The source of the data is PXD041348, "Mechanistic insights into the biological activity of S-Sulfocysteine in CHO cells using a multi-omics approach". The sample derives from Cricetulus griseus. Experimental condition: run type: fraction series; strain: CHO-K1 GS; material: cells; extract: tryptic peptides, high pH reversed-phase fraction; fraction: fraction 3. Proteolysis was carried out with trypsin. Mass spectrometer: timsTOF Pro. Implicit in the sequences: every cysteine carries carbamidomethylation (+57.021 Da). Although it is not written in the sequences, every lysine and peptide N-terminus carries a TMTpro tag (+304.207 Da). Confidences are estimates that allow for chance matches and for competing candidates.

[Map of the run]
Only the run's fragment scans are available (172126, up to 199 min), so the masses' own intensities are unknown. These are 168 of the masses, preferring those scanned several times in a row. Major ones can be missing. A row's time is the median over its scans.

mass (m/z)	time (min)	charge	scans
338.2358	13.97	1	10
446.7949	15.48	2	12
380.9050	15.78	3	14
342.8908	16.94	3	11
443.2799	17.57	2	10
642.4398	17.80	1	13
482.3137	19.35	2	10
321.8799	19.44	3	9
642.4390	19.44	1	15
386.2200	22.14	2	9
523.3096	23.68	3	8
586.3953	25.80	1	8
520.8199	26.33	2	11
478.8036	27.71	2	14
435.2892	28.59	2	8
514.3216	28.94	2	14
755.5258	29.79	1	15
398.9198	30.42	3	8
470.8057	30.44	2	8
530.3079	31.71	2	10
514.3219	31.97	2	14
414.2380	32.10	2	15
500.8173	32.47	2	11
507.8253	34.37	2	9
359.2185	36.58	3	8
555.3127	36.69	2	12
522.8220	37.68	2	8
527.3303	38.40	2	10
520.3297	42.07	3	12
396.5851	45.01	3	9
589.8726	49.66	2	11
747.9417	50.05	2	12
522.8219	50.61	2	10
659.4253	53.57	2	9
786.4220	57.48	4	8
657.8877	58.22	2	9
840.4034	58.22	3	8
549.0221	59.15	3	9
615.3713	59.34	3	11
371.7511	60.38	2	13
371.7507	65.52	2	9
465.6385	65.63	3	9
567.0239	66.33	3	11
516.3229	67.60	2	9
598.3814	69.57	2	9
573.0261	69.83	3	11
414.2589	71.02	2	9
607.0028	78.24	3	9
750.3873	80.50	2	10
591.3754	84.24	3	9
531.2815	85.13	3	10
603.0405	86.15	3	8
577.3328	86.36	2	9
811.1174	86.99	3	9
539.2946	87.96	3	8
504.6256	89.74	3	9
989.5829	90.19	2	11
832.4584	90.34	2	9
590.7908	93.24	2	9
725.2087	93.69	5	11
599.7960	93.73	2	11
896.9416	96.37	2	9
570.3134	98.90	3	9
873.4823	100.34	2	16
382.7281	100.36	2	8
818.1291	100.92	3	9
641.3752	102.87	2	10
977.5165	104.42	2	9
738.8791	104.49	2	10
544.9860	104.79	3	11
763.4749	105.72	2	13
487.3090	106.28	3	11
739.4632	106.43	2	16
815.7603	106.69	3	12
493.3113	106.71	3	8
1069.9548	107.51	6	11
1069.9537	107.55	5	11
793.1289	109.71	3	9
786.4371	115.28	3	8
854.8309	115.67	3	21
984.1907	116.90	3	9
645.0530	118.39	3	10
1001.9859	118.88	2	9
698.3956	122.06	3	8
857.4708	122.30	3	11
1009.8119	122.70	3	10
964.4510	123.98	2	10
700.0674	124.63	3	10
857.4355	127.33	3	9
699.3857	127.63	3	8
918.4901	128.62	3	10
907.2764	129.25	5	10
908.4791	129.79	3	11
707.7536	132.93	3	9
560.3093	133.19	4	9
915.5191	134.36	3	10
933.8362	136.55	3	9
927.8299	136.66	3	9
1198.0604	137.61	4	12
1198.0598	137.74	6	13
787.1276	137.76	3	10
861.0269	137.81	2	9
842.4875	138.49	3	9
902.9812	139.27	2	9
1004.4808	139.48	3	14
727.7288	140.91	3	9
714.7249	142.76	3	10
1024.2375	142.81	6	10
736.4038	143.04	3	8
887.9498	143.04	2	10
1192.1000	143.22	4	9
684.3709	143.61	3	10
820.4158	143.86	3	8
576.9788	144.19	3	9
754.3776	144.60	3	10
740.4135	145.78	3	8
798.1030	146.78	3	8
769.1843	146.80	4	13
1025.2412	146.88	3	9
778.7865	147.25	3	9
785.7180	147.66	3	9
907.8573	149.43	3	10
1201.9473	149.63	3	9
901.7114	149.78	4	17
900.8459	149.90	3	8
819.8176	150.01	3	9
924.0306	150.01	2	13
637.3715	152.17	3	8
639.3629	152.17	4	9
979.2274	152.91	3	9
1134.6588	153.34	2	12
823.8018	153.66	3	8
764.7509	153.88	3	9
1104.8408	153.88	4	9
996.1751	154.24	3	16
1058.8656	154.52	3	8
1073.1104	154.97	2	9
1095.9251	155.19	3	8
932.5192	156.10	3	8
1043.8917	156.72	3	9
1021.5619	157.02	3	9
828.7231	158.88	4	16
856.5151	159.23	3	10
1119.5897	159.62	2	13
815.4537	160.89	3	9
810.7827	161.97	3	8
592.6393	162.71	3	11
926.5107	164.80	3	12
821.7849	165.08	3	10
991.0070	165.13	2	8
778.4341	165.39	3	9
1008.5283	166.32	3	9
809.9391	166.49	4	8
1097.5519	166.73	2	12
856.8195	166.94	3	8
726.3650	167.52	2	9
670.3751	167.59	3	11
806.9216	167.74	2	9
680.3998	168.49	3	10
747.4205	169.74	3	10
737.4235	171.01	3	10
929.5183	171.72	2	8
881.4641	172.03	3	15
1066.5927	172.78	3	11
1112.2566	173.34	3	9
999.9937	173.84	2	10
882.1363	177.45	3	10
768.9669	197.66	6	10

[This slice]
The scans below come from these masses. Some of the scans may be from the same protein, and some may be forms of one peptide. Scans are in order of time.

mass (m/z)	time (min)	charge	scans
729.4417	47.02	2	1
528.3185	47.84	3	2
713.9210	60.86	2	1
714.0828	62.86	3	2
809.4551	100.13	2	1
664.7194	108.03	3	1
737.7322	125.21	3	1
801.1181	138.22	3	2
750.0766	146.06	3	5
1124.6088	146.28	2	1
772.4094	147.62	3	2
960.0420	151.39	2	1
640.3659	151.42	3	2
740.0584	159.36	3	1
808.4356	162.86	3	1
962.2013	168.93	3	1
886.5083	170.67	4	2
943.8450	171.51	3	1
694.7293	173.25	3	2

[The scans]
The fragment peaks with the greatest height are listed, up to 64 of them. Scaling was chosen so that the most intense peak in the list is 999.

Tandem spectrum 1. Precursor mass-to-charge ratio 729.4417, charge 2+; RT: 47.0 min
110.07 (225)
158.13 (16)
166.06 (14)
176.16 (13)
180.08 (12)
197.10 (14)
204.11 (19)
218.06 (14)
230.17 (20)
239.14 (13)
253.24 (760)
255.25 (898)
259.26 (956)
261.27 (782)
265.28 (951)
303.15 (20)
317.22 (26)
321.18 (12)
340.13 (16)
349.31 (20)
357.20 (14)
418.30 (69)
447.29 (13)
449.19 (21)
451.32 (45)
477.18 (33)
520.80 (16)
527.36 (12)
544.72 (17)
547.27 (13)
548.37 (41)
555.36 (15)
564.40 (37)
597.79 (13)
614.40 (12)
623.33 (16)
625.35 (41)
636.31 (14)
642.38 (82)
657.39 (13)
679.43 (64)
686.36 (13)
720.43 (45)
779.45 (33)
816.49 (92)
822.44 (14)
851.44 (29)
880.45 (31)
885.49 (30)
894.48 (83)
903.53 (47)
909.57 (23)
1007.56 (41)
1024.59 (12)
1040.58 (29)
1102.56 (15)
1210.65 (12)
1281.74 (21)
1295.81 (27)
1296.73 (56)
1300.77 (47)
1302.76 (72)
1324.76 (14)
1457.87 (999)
Peak annotations:
451.32  y1 +K
564.40  y2 +I
679.43  y3 +D
816.49  y4 +H
903.53  y5 +S
1040.58  y6 +H
520.80  y6(2+)
418.30  b1 +L
555.36  b2 +H
779.45  b4 +SH
894.48  b5 +D
1007.56  b6 +I
527.36  a2
614.40  a3
720.43  parent-H2O(2+)
1457.87  parent
110.07  immonium H
Rank 1: LHSHDIK, highly likely
Protein: MIR motif containing protein (H671_4g11732, A0A061I947)

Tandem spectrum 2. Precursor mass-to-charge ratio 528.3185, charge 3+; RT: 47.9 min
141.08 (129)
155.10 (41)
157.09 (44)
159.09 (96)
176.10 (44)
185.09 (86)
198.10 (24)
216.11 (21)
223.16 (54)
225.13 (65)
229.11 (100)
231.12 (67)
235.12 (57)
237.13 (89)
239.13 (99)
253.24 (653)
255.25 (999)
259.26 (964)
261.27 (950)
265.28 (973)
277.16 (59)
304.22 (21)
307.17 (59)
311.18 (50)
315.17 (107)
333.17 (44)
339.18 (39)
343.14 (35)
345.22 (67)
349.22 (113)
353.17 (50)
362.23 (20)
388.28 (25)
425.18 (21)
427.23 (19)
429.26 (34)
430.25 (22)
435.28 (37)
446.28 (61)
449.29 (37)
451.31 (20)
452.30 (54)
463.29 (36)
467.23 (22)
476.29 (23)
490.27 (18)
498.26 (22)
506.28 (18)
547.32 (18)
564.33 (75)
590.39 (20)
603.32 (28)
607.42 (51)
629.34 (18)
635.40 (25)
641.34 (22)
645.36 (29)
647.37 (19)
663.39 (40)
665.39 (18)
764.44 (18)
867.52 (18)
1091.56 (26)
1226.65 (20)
Peak annotations:
607.42  y2 +KR
304.22  y2(2+)
362.23  b1 +G
463.29  b2 +T
564.33  b3 +T
663.39  b4 +V
764.44  b5 +T
590.39  y2-NH3
635.40  a4
Rank 1: GTTVTPDKR, highly likely
Protein: Proteasomal ubiquitin receptor ADRM1 (Adrm1, G3HGW5)

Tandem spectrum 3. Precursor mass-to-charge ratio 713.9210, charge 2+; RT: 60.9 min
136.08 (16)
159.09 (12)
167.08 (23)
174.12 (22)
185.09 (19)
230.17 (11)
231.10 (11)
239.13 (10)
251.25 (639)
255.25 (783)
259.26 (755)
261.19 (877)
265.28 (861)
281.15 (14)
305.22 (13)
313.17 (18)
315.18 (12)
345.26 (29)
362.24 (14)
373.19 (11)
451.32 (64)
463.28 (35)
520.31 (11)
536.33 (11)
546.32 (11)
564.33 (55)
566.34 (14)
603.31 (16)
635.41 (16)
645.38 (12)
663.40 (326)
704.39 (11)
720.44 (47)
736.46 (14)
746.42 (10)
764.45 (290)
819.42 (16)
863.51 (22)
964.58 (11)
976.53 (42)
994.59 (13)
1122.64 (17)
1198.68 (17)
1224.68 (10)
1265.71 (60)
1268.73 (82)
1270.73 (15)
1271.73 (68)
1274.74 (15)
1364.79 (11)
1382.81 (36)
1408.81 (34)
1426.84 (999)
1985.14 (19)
Against scan 2, this peptide measures about 156.11 Da lighter. Recurring here: scan 2's b1, b2, b3, b4 and b5. Shifted by that mass: scan 2's y2 to 451.32 (y1 here).
Peak annotations:
451.32  y1 +K
566.34  y2 +D
863.51  y5 +VTP
964.58  y6 +T
362.24  b1 +G
463.28  b2 +T
564.33  b3 +T
663.40  b4 +V
764.45  b5 +T
976.53  b7 +PD
546.32  b3-H2O
645.38  b4-H2O
746.42  b5-H2O
536.33  a3
736.46  a5
1426.84  parent
Rank 1: GTTVTPDK, highly likely
Protein: Proteasomal ubiquitin receptor ADRM1 (Adrm1, G3HGW5)

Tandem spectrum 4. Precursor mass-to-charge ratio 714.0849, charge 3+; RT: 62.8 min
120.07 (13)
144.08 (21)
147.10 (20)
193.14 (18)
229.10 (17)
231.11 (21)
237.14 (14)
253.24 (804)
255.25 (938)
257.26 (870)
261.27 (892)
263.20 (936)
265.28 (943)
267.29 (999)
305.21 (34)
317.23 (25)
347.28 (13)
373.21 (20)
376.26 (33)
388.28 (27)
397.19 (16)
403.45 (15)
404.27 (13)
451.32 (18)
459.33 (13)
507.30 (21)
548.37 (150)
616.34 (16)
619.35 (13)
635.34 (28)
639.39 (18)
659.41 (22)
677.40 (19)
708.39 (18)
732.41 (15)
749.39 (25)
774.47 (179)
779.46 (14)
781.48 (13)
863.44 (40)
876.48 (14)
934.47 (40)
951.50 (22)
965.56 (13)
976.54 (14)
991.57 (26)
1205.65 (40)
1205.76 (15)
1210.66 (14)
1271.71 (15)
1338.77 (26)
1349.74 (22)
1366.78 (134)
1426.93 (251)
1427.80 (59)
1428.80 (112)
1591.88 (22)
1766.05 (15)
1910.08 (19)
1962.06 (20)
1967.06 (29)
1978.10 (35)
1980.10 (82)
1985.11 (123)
Peak annotations:
451.32  y1 +K
548.37  y2 +P
774.47  y4 +PE
376.26  b1 +A
507.30  b2 +M
635.34  b3 +Q
749.39  b4 +N
863.44  b5 +N
934.47  b6 +A
1366.78  b7 +K
732.41  b8(2+) +P
659.41  y3-H2O
1349.74  b7-NH3
305.21  tag ion
Rank 1: AMQNNAKPEPK, highly likely
Protein: Proteasomal ubiquitin receptor ADRM1 (Adrm1, G3HGW5)

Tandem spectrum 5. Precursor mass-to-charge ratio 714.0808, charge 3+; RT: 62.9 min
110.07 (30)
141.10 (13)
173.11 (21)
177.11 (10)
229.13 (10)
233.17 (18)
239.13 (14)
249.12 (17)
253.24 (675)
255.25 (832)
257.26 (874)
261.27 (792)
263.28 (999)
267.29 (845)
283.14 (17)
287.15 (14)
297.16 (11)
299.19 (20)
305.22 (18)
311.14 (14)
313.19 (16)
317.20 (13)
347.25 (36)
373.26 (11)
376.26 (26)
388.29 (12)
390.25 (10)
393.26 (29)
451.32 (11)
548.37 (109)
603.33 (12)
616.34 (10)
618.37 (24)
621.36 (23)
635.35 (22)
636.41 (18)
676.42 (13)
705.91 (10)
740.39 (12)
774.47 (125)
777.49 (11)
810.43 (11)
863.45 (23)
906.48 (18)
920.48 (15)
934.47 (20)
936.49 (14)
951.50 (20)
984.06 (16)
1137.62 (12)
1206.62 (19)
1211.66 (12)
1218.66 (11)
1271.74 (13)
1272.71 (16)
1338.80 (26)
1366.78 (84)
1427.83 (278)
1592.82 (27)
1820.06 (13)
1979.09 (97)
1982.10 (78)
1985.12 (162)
The same precursor as scan 4 and at about the same time. Shared peaks include that scan's b3, b6, b7, y1, y2 and y4.
Peak annotations:
451.32  y1 +K
548.37  y2 +P
774.47  y4 +PE
635.35  b3 +AMQ
934.47  b6 +NNA
1366.78  b7 +K
906.48  a6
Rank 1: AMQNNAKPEPK, highly likely
Protein: Proteasomal ubiquitin receptor ADRM1 (Adrm1, G3HGW5)

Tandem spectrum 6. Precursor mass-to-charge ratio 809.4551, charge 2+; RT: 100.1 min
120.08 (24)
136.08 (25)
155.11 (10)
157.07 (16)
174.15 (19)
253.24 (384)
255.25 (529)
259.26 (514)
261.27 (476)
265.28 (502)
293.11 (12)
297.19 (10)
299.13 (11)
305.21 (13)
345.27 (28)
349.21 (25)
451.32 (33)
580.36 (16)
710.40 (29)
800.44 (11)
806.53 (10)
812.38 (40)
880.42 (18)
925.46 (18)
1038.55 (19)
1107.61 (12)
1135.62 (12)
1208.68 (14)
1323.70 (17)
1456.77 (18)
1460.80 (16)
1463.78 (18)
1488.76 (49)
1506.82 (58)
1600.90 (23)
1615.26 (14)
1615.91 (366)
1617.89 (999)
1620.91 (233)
Peak annotations:
451.32  y1 +K
580.36  y2 +E
806.53  y4 +LL
812.38  b5
925.46  b6 +L
1038.55  b7 +L
800.44  parent-H2O(2+)
1617.89  parent
305.21  tag ion
Rank 1: MSSSDLLEK, highly likely
Protein: Receptor-interacting serine/threonine-protein kinase 1 (Ripk1, A0A8C2QHS8)

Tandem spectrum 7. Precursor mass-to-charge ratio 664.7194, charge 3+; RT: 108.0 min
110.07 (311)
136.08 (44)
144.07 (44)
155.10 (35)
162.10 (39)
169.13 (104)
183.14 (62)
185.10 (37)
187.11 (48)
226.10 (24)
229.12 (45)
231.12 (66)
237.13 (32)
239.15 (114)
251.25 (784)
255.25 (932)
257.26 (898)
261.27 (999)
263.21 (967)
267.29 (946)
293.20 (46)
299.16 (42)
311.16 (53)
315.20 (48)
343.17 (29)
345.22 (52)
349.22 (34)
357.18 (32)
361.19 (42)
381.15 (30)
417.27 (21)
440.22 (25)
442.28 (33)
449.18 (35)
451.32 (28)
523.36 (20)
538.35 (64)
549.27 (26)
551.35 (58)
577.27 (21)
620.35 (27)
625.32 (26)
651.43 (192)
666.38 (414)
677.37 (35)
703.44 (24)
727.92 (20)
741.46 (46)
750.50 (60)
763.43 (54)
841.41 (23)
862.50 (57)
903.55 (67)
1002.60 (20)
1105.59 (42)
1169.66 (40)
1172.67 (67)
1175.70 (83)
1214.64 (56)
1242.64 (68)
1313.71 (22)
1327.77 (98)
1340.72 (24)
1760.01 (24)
Peak annotations:
451.32  y1 +K
538.35  y2 +S
651.43  y3 +L
750.50  y4 +V
1002.60  y6 +DH
551.35  b2 +FV
666.38  b3 +D
763.43  b4 +P
862.50  b5 +V
1105.59  b7 +QD
1242.64  b8 +H
523.36  a2
1214.64  a8
110.07  immonium H
Rank 1: FVDPVQDHVLSK, almost certain
Protein: Afadin (Afdn, A0A8C2LYR5)

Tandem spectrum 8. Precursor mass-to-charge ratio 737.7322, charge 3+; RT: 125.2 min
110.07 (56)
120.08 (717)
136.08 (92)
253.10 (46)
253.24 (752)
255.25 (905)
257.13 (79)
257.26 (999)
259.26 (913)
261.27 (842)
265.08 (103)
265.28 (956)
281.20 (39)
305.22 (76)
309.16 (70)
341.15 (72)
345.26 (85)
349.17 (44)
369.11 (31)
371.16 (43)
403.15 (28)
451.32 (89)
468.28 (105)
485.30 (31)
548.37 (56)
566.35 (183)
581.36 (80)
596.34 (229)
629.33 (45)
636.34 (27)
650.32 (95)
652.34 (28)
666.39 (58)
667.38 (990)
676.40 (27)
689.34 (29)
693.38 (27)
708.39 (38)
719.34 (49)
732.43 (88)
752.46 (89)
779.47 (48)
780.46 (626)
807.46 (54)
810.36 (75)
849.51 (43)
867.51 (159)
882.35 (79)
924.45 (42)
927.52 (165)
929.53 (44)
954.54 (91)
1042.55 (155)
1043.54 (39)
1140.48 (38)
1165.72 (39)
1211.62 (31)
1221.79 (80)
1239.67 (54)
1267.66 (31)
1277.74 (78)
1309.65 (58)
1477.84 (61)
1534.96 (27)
Peak annotations:
451.32  y1 +K
566.35  y2 +D
867.51  y5 +SLT
954.54  y6 +S
468.28  b1 +Y
596.34  b2 +Q
667.38  b3 +A
780.46  b4 +I
927.52  b5 +F
1042.55  b6 +D
752.46  a4
120.08  immonium F
136.08  immonium Y
Rank 1: YQAIFDNTSSLTDK, almost certain
Protein: Receptor-interacting serine/threonine-protein kinase 1 (Ripk1, A0A8C2QHS8)

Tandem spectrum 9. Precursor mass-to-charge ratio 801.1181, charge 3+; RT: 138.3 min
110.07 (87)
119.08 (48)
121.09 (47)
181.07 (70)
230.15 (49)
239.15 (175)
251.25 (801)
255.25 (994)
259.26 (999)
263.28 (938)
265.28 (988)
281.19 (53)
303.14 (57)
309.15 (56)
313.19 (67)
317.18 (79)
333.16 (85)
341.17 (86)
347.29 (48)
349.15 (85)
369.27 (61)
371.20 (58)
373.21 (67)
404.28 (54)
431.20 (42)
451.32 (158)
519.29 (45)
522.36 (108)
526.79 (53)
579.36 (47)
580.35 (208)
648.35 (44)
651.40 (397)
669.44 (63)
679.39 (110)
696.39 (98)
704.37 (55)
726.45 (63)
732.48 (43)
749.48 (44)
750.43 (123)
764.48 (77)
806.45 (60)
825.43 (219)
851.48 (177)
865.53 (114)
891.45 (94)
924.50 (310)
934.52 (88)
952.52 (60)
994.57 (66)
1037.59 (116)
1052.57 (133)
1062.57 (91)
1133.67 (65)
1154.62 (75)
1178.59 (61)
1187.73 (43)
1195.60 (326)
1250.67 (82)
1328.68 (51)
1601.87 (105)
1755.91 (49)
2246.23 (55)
Peak annotations:
451.32  y1 +K
651.40  y3 +AE
764.48  y4 +L
865.53  y5 +T
994.57  y6 +E
404.28  b1 +V
679.39  b4 +SST
750.43  b5 +A
851.48  b6 +T
952.52  b7 +T
1195.60  b9 +QD
934.52  b7-H2O
1062.57  b8-H2O
1178.59  b9-NH3
Rank 1: VSSTATTQDVIETLAEK, almost certain
Protein: Afadin (Afdn, A0A8C2LYR5)
Probably co-isolated: VYEEVLNVTPNDGFAK/3 at m/z 801.78, with y2 522.36, y4 726.45, b4 825.43, b5 924.50, y7 1052.57

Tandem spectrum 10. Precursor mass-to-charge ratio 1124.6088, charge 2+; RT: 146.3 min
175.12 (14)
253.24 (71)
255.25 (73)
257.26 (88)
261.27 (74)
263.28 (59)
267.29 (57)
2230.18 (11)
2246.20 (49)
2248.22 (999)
Peak annotations:
175.12  y1 +R
2248.22  parent
Rank 1: TQDGTGPELILPASIEFR, about even
Protein: Afadin (Afdn, A0A8C2LYR5), if the peptide is right

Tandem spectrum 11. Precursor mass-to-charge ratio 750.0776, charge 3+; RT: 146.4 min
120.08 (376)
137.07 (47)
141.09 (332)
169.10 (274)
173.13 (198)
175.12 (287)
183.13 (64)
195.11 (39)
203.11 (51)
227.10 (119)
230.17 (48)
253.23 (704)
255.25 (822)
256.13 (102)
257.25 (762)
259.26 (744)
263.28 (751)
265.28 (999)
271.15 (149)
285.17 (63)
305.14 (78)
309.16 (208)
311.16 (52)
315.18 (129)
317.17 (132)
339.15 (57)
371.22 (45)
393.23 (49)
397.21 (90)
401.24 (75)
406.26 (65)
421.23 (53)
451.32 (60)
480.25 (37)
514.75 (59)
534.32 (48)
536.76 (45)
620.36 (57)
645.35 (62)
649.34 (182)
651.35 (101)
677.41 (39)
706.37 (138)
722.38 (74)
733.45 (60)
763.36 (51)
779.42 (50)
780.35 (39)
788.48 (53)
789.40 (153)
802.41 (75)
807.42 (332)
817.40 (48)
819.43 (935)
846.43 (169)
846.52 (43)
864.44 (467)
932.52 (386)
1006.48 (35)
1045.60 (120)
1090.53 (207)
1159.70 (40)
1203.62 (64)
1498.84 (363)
Peak annotations:
651.35  y5
722.38  y6 +A
819.43  y7 +P
932.52  y8 +L
1045.60  y9 +I
406.26  b1 +T
534.32  b2 +Q
649.34  b3 +D
706.37  b4 +G
807.42  b5 +T
864.44  b6 +G
1090.53  b8 +PE
1203.62  b9 +L
317.17  y5-H2O(2+)
802.41  y7-NH3
789.40  b5-H2O
846.43  b6-H2O
779.42  a5
397.21  internal-GPEL
120.08  immonium F
Rank 1: TQDGTGPELILPASIEFR, almost certain
Protein: Afadin (Afdn, A0A8C2LYR5)

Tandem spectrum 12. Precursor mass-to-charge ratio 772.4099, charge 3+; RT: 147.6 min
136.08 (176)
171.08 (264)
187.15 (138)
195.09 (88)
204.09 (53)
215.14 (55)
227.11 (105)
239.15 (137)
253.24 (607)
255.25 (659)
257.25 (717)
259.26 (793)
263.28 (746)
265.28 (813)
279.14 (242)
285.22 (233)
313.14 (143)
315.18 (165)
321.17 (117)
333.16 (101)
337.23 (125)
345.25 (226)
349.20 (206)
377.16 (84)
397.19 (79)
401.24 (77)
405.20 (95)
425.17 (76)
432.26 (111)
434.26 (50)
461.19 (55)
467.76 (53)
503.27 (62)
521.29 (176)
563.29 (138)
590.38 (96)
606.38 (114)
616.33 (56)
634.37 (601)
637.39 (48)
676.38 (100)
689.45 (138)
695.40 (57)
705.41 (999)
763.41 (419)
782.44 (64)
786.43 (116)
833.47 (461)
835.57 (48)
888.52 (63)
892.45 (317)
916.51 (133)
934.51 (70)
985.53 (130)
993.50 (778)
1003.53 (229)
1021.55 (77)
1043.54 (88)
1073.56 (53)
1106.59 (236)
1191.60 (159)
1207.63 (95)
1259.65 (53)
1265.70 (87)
Peak annotations:
432.26  y4
563.29  y5 +M
676.38  y6 +L
763.41  y7 +S
892.45  y8 +E
993.50  y9 +T
1106.59  y10 +I
1207.63  y11 +T
434.26  b1 +E
521.29  b2 +S
634.37  b3 +L
705.41  b4 +A
833.47  b5 +Q
934.51  b6 +T
1021.55  b7 +S
503.27  b2-H2O
916.51  b6-H2O
1003.53  b7-H2O
606.38  a3
377.16  internal-TSST
Rank 1: ESLAQTSSTITESLMGISR, almost certain
Protein: BCL2/adenovirus E1B interacting protein 1 (Bnip1, G3H9Q4)

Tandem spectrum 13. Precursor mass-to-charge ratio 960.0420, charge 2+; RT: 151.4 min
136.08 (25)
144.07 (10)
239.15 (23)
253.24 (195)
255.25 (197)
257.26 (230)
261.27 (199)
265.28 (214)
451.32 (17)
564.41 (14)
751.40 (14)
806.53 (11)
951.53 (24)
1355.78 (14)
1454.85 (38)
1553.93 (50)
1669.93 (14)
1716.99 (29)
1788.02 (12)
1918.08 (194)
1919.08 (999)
Peak annotations:
451.32  y1 +K
564.41  y2 +I
806.53  y4 +EI
751.40  b4
951.53  parent-NH3(2+)
1919.08  parent
Rank 1: SIMDNFTEIIK, highly likely
Protein: Mediator of RNA polymerase II transcription subunit 22 (Med22, A0A8C2MQ40)

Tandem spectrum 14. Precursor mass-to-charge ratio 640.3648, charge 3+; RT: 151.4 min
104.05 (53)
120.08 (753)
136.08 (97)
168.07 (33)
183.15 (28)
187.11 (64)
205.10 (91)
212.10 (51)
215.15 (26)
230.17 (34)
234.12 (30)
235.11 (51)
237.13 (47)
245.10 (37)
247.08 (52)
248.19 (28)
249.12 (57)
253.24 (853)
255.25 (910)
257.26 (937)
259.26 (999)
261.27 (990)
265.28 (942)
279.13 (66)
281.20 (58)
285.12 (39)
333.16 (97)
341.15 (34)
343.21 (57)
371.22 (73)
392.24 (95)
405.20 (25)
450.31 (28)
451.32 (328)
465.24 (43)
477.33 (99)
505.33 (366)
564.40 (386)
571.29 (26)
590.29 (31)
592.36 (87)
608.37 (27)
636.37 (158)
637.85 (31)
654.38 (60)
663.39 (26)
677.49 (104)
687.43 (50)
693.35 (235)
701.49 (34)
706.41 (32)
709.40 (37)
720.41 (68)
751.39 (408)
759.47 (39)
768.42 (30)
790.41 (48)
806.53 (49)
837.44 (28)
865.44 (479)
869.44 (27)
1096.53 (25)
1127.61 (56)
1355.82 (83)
Same neutral mass as scan 13, in a different charge state and at about the same time. The peaks in common include scan 13's b4, y1, y2 and y4.
Peak annotations:
451.32  y1 +K
564.40  y2 +I
677.49  y3 +I
806.53  y4 +E
392.24  b1 +S
505.33  b2 +I
636.37  b3 +M
751.39  b4 +D
865.44  b5 +N
1096.53  b7-NH3
477.33  a2
608.37  a3
837.44  a5
104.05  immonium M
120.08  immonium F
Rank 1: SIMDNFTEIIK, almost certain
Protein: Mediator of RNA polymerase II transcription subunit 22 (Med22, A0A8C2MQ40)

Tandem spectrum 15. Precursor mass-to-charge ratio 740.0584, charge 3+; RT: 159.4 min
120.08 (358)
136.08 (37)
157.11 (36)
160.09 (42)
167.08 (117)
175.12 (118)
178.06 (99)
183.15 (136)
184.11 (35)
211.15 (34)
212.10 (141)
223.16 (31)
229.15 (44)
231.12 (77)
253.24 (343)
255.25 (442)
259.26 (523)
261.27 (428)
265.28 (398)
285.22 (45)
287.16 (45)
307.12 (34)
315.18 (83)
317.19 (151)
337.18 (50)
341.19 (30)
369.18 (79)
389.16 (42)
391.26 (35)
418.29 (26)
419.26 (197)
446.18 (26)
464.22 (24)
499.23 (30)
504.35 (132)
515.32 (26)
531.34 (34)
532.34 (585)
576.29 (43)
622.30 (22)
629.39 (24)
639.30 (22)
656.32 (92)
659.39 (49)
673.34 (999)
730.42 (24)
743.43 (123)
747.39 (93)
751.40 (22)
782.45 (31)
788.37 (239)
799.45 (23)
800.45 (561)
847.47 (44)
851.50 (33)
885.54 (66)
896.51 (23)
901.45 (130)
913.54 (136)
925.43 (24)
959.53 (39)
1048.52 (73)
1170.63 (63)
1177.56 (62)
Peak annotations:
175.12  y1 +R
576.29  y4 +LCQ
673.34  y5 +P
788.37  y6 +D
901.45  y7 +L
1048.52  y8 +F
1177.56  y9 +E
419.26  b1 +N
532.34  b2 +I
629.39  b3 +P
743.43  b4 +N
800.45  b5 +G
913.54  b6 +L
1170.63  b8 +QE
446.18  y3-NH3
656.32  y5-NH3
515.32  b2-NH3
782.45  b5-H2O
896.51  b6-NH3
391.26  a1
504.35  a2
885.54  a6
499.23  internal-PLCQ
120.08  immonium F
Rank 1: NIPNGLQEFLDPLCQR, almost certain
Protein: Afadin (Afdn, A0A8C2LYR5)

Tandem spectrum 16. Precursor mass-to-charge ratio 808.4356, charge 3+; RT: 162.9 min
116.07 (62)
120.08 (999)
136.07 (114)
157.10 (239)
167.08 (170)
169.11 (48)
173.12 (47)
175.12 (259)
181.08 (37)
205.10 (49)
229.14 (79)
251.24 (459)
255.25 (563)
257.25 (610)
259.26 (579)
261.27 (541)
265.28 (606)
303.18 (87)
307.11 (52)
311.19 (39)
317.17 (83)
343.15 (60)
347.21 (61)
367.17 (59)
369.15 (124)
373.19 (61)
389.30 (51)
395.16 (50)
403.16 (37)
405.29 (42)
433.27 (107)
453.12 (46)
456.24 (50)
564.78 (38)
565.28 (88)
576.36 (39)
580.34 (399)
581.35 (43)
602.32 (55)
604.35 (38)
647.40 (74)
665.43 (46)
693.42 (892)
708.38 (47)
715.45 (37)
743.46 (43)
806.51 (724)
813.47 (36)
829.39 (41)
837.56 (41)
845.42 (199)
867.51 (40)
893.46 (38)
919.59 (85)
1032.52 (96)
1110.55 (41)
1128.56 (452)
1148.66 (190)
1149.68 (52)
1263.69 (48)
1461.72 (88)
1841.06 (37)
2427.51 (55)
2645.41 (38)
Peak annotations:
175.12  y1 +R
303.18  y2 +Q
602.32  y5 +AID
1128.56  y10
564.78  y10(2+)
433.27  b1 +Q
580.34  b2 +F
693.42  b3 +L
806.51  b4 +I
919.59  b5 +L
1148.66  b7 +ND
1110.55  y10-H2O
665.43  a3
456.24  internal-ILND
120.08  immonium F
Rank 1: QFLILNDFPSVNEAIDQR, almost certain
Protein: Mediator of RNA polymerase II transcription subunit 22 (Med22, A0A8C2MQ40)

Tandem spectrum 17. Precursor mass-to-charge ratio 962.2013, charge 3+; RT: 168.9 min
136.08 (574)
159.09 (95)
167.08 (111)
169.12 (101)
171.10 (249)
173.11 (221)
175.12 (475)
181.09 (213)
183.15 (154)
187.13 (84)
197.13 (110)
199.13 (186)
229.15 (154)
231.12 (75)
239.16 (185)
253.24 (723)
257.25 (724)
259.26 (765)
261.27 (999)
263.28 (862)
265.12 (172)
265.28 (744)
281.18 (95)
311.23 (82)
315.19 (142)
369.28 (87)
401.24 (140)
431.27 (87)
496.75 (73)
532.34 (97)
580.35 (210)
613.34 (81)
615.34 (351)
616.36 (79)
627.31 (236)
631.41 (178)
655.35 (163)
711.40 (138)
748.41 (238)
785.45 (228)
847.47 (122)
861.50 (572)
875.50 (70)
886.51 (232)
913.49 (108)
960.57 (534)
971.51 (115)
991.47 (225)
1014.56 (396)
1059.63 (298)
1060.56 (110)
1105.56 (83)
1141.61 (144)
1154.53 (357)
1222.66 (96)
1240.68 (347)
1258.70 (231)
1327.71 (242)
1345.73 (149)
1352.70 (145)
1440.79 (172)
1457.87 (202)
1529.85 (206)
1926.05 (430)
Peak annotations:
175.12  y1 +R
615.34  y5
785.45  y7 +GL
886.51  y8 +T
1014.56  y9 +Q
532.34  b2 +QV
631.41  b3 +V
1258.70  b9
1345.73  b10 +S
1529.85  b12 +LA
711.40  y6-NH3
1141.61  b8-H2O
1240.68  b9-H2O
1327.71  b10-H2O
401.24  internal-TVSL
Rank 1: QVVQDSPTVSLAEVLQTGLPETLR, highly likely
Protein: Disintegrin and metalloproteinase domain-containing protein 15 isoform X3 (Adam15, A0A9J7H8T3)

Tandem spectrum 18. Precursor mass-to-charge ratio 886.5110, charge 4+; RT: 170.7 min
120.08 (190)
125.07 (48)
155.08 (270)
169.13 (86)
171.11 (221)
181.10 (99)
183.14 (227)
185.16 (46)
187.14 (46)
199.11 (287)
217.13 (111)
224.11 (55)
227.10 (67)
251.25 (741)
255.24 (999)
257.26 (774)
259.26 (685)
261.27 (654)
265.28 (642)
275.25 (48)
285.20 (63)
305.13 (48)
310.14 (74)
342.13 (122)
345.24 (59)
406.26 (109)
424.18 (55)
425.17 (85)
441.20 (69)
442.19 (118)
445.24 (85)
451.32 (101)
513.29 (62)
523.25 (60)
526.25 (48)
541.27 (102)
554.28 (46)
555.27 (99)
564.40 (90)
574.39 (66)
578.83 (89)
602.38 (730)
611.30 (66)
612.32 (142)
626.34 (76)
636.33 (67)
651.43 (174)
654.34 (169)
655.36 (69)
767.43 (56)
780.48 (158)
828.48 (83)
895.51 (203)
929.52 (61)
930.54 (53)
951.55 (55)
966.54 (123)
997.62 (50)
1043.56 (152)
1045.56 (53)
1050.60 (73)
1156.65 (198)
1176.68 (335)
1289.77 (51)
Peak annotations:
451.32  y1 +K
564.40  y2 +I
651.43  y3 +S
780.48  y4 +E
895.51  y5 +D
966.54  y6 +A
1176.68  y8 +PL
1289.77  y9 +L
406.26  b1 +T
602.38  b3 +PV
828.48  b5 +PE
929.52  b6 +T
1043.56  b7 +N
1156.65  b8 +L
574.39  a3
442.19  internal-PETN
445.24  internal-PFIS
526.25  internal-PLADE
555.27  internal-PETNL
120.08  immonium F
Rank 1: TPVPETNLPGSTPTIPFISLPLADESIK, highly likely
Protein: Receptor-interacting serine/threonine-protein kinase 1 (Ripk1, A0A8C2QHS8)

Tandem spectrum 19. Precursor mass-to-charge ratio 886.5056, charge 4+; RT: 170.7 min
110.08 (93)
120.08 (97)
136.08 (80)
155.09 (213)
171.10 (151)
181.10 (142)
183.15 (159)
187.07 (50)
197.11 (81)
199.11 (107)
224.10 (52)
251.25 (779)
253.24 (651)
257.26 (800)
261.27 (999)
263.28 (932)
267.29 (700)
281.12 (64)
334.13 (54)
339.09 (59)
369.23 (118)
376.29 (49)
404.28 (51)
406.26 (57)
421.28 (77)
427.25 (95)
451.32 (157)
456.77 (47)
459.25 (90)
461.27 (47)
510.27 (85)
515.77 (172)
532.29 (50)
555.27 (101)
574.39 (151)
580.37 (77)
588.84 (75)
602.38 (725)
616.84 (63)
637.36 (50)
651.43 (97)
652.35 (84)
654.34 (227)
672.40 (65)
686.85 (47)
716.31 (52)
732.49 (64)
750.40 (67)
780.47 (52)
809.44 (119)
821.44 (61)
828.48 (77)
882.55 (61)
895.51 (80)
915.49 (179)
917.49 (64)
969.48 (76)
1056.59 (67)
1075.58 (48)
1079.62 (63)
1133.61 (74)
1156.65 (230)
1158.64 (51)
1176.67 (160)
Same precursor as scan 18 and at about the same time. Recurring here: scan 18's b3, b5, b8, y1, y3, y4, y5 and y8.
Peak annotations:
451.32  y1 +K
651.43  y3 +SI
780.47  y4 +E
895.51  y5 +D
1079.62  y7 +LA
1176.67  y8 +P
588.84  y8(2+)
406.26  b1 +T
602.38  b3 +PV
828.48  b5 +PE
1156.65  b8 +TNL
574.39  a3
120.08  immonium F
Rank 1: TPVPETNLPGSTPTIPFISLPLADESIK, highly likely
Protein: Receptor-interacting serine/threonine-protein kinase 1 (Ripk1, A0A8C2QHS8)

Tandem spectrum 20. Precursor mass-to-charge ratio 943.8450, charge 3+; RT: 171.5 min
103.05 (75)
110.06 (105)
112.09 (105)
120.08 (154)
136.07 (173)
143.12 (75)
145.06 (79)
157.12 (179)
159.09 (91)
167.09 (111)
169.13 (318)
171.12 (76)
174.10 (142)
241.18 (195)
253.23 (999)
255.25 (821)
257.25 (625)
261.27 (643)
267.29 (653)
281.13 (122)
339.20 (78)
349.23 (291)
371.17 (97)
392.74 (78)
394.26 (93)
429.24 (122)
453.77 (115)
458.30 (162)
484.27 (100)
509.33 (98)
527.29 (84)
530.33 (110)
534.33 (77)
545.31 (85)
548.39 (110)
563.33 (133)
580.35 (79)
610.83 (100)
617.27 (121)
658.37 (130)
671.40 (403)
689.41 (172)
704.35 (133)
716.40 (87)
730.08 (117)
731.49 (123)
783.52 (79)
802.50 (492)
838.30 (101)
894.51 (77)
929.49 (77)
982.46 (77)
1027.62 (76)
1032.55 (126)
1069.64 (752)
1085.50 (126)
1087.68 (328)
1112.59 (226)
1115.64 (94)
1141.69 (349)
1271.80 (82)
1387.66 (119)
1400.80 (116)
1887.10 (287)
Peak annotations:
658.37  y5
1112.59  y9
689.41  b4
802.50  b5 +L
1087.68  b8 +LAT
1271.80  b10 +AL
671.40  b4-H2O
1069.64  b8-H2O
136.07  immonium Y
Rank 1: LSPSLLATALEGPYPVEEICLPR, highly likely
Protein: Protein scribble homolog (Scrib, A0A9J7FGR0)

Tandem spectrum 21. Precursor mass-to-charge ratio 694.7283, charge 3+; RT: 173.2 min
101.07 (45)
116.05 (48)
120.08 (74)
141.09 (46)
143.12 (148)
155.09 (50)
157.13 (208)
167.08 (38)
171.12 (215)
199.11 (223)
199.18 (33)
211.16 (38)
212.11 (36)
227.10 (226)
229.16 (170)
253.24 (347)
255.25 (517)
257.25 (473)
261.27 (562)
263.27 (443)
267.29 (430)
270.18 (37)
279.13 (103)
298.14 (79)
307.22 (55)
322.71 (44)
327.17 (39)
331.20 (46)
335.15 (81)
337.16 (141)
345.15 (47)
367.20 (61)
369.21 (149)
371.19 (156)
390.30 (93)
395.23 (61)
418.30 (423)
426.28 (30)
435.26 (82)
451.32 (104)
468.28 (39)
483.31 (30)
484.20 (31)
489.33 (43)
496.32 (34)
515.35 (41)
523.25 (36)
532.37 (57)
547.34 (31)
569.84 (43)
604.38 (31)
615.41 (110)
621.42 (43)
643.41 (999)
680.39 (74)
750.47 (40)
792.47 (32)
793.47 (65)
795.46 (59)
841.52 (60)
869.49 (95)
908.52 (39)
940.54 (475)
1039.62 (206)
Peak annotations:
418.30  b1 +L
515.35  b2 +P
643.41  b3 +Q
869.49  b5 +PE
940.54  b6 +A
1039.62  b7 +V
345.15  y3-H2O
390.30  a1
615.41  a3
298.14  internal-PEA
523.25  internal-PQPEA
101.07  immonium Q
Rank 1: LPQPEAVVALLQGVQTD, about even
Protein: Protein scribble homolog (Scrib, A0A9J7FGR0), if the peptide is right

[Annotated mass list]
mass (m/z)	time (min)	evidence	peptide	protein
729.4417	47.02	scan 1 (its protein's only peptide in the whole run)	LHSHDIK	MIR motif containing protein (A0A061I947) (rests on one peptide)
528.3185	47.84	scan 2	GTTVTPDKR	Adrm1
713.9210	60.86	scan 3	GTTVTPDK	Adrm1
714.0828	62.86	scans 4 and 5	AMQNNAKPEPK	Adrm1
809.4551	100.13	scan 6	MSSSDLLEK	Ripk1
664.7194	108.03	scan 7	FVDPVQDHVLSK	Afdn
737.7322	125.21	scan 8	YQAIFDNTSSLTDK	Ripk1
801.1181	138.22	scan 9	VSSTATTQDVIETLAEK	Afdn
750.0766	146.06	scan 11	TQDGTGPELILPASIEFR	Afdn
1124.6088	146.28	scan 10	TQDGTGPELILPASIEFR (uncertain)	Afdn, if the peptide is right
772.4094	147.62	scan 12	ESLAQTSSTITESLMGISR	Bnip1
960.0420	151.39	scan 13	SIMDNFTEIIK	Med22
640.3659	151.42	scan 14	SIMDNFTEIIK	Med22
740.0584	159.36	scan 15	NIPNGLQEFLDPLCQR	Afdn
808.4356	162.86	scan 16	QFLILNDFPSVNEAIDQR	Med22
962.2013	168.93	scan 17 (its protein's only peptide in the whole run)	QVVQDSPTVSLAEVLQTGLPETLR	Adam15 (rests on one peptide)
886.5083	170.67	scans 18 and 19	TPVPETNLPGSTPTIPFISLPLADESIK	Ripk1
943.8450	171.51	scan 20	LSPSLLATALEGPYPVEEICLPR	Scrib
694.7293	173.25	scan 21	LPQPEAVVALLQGVQTD (only a guess)	Scrib, if the peptide is right

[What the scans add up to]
- Scans 2, 3, 4 and 5: 3 peptides of Proteasomal ubiquitin receptor ADRM1 (Adrm1, G3HGW5). These scans cover residues 35-43 and 380-390 of its 407 residues.
- Scans 6, 8, 18 and 19: 3 peptides of Receptor-interacting serine/threonine-protein kinase 1 (Ripk1, A0A8C2QHS8). These scans cover residues 12-20, 493-520 and 558-571 of its 659 residues.
- Scans 7, 9, 11 and 15: 4 peptides of Afadin (Afdn, A0A8C2LYR5). These scans cover residues 62-78, 499-510, 591-608 and 954-969 of its 1828 residues. Scan 10 may belong here too.
- Scans 13, 14 and 16: 2 peptides of Mediator of RNA polymerase II transcription subunit 22 (Med22, A0A8C2MQ40). These scans cover residues 28-38 and 84-101 of its 200 residues.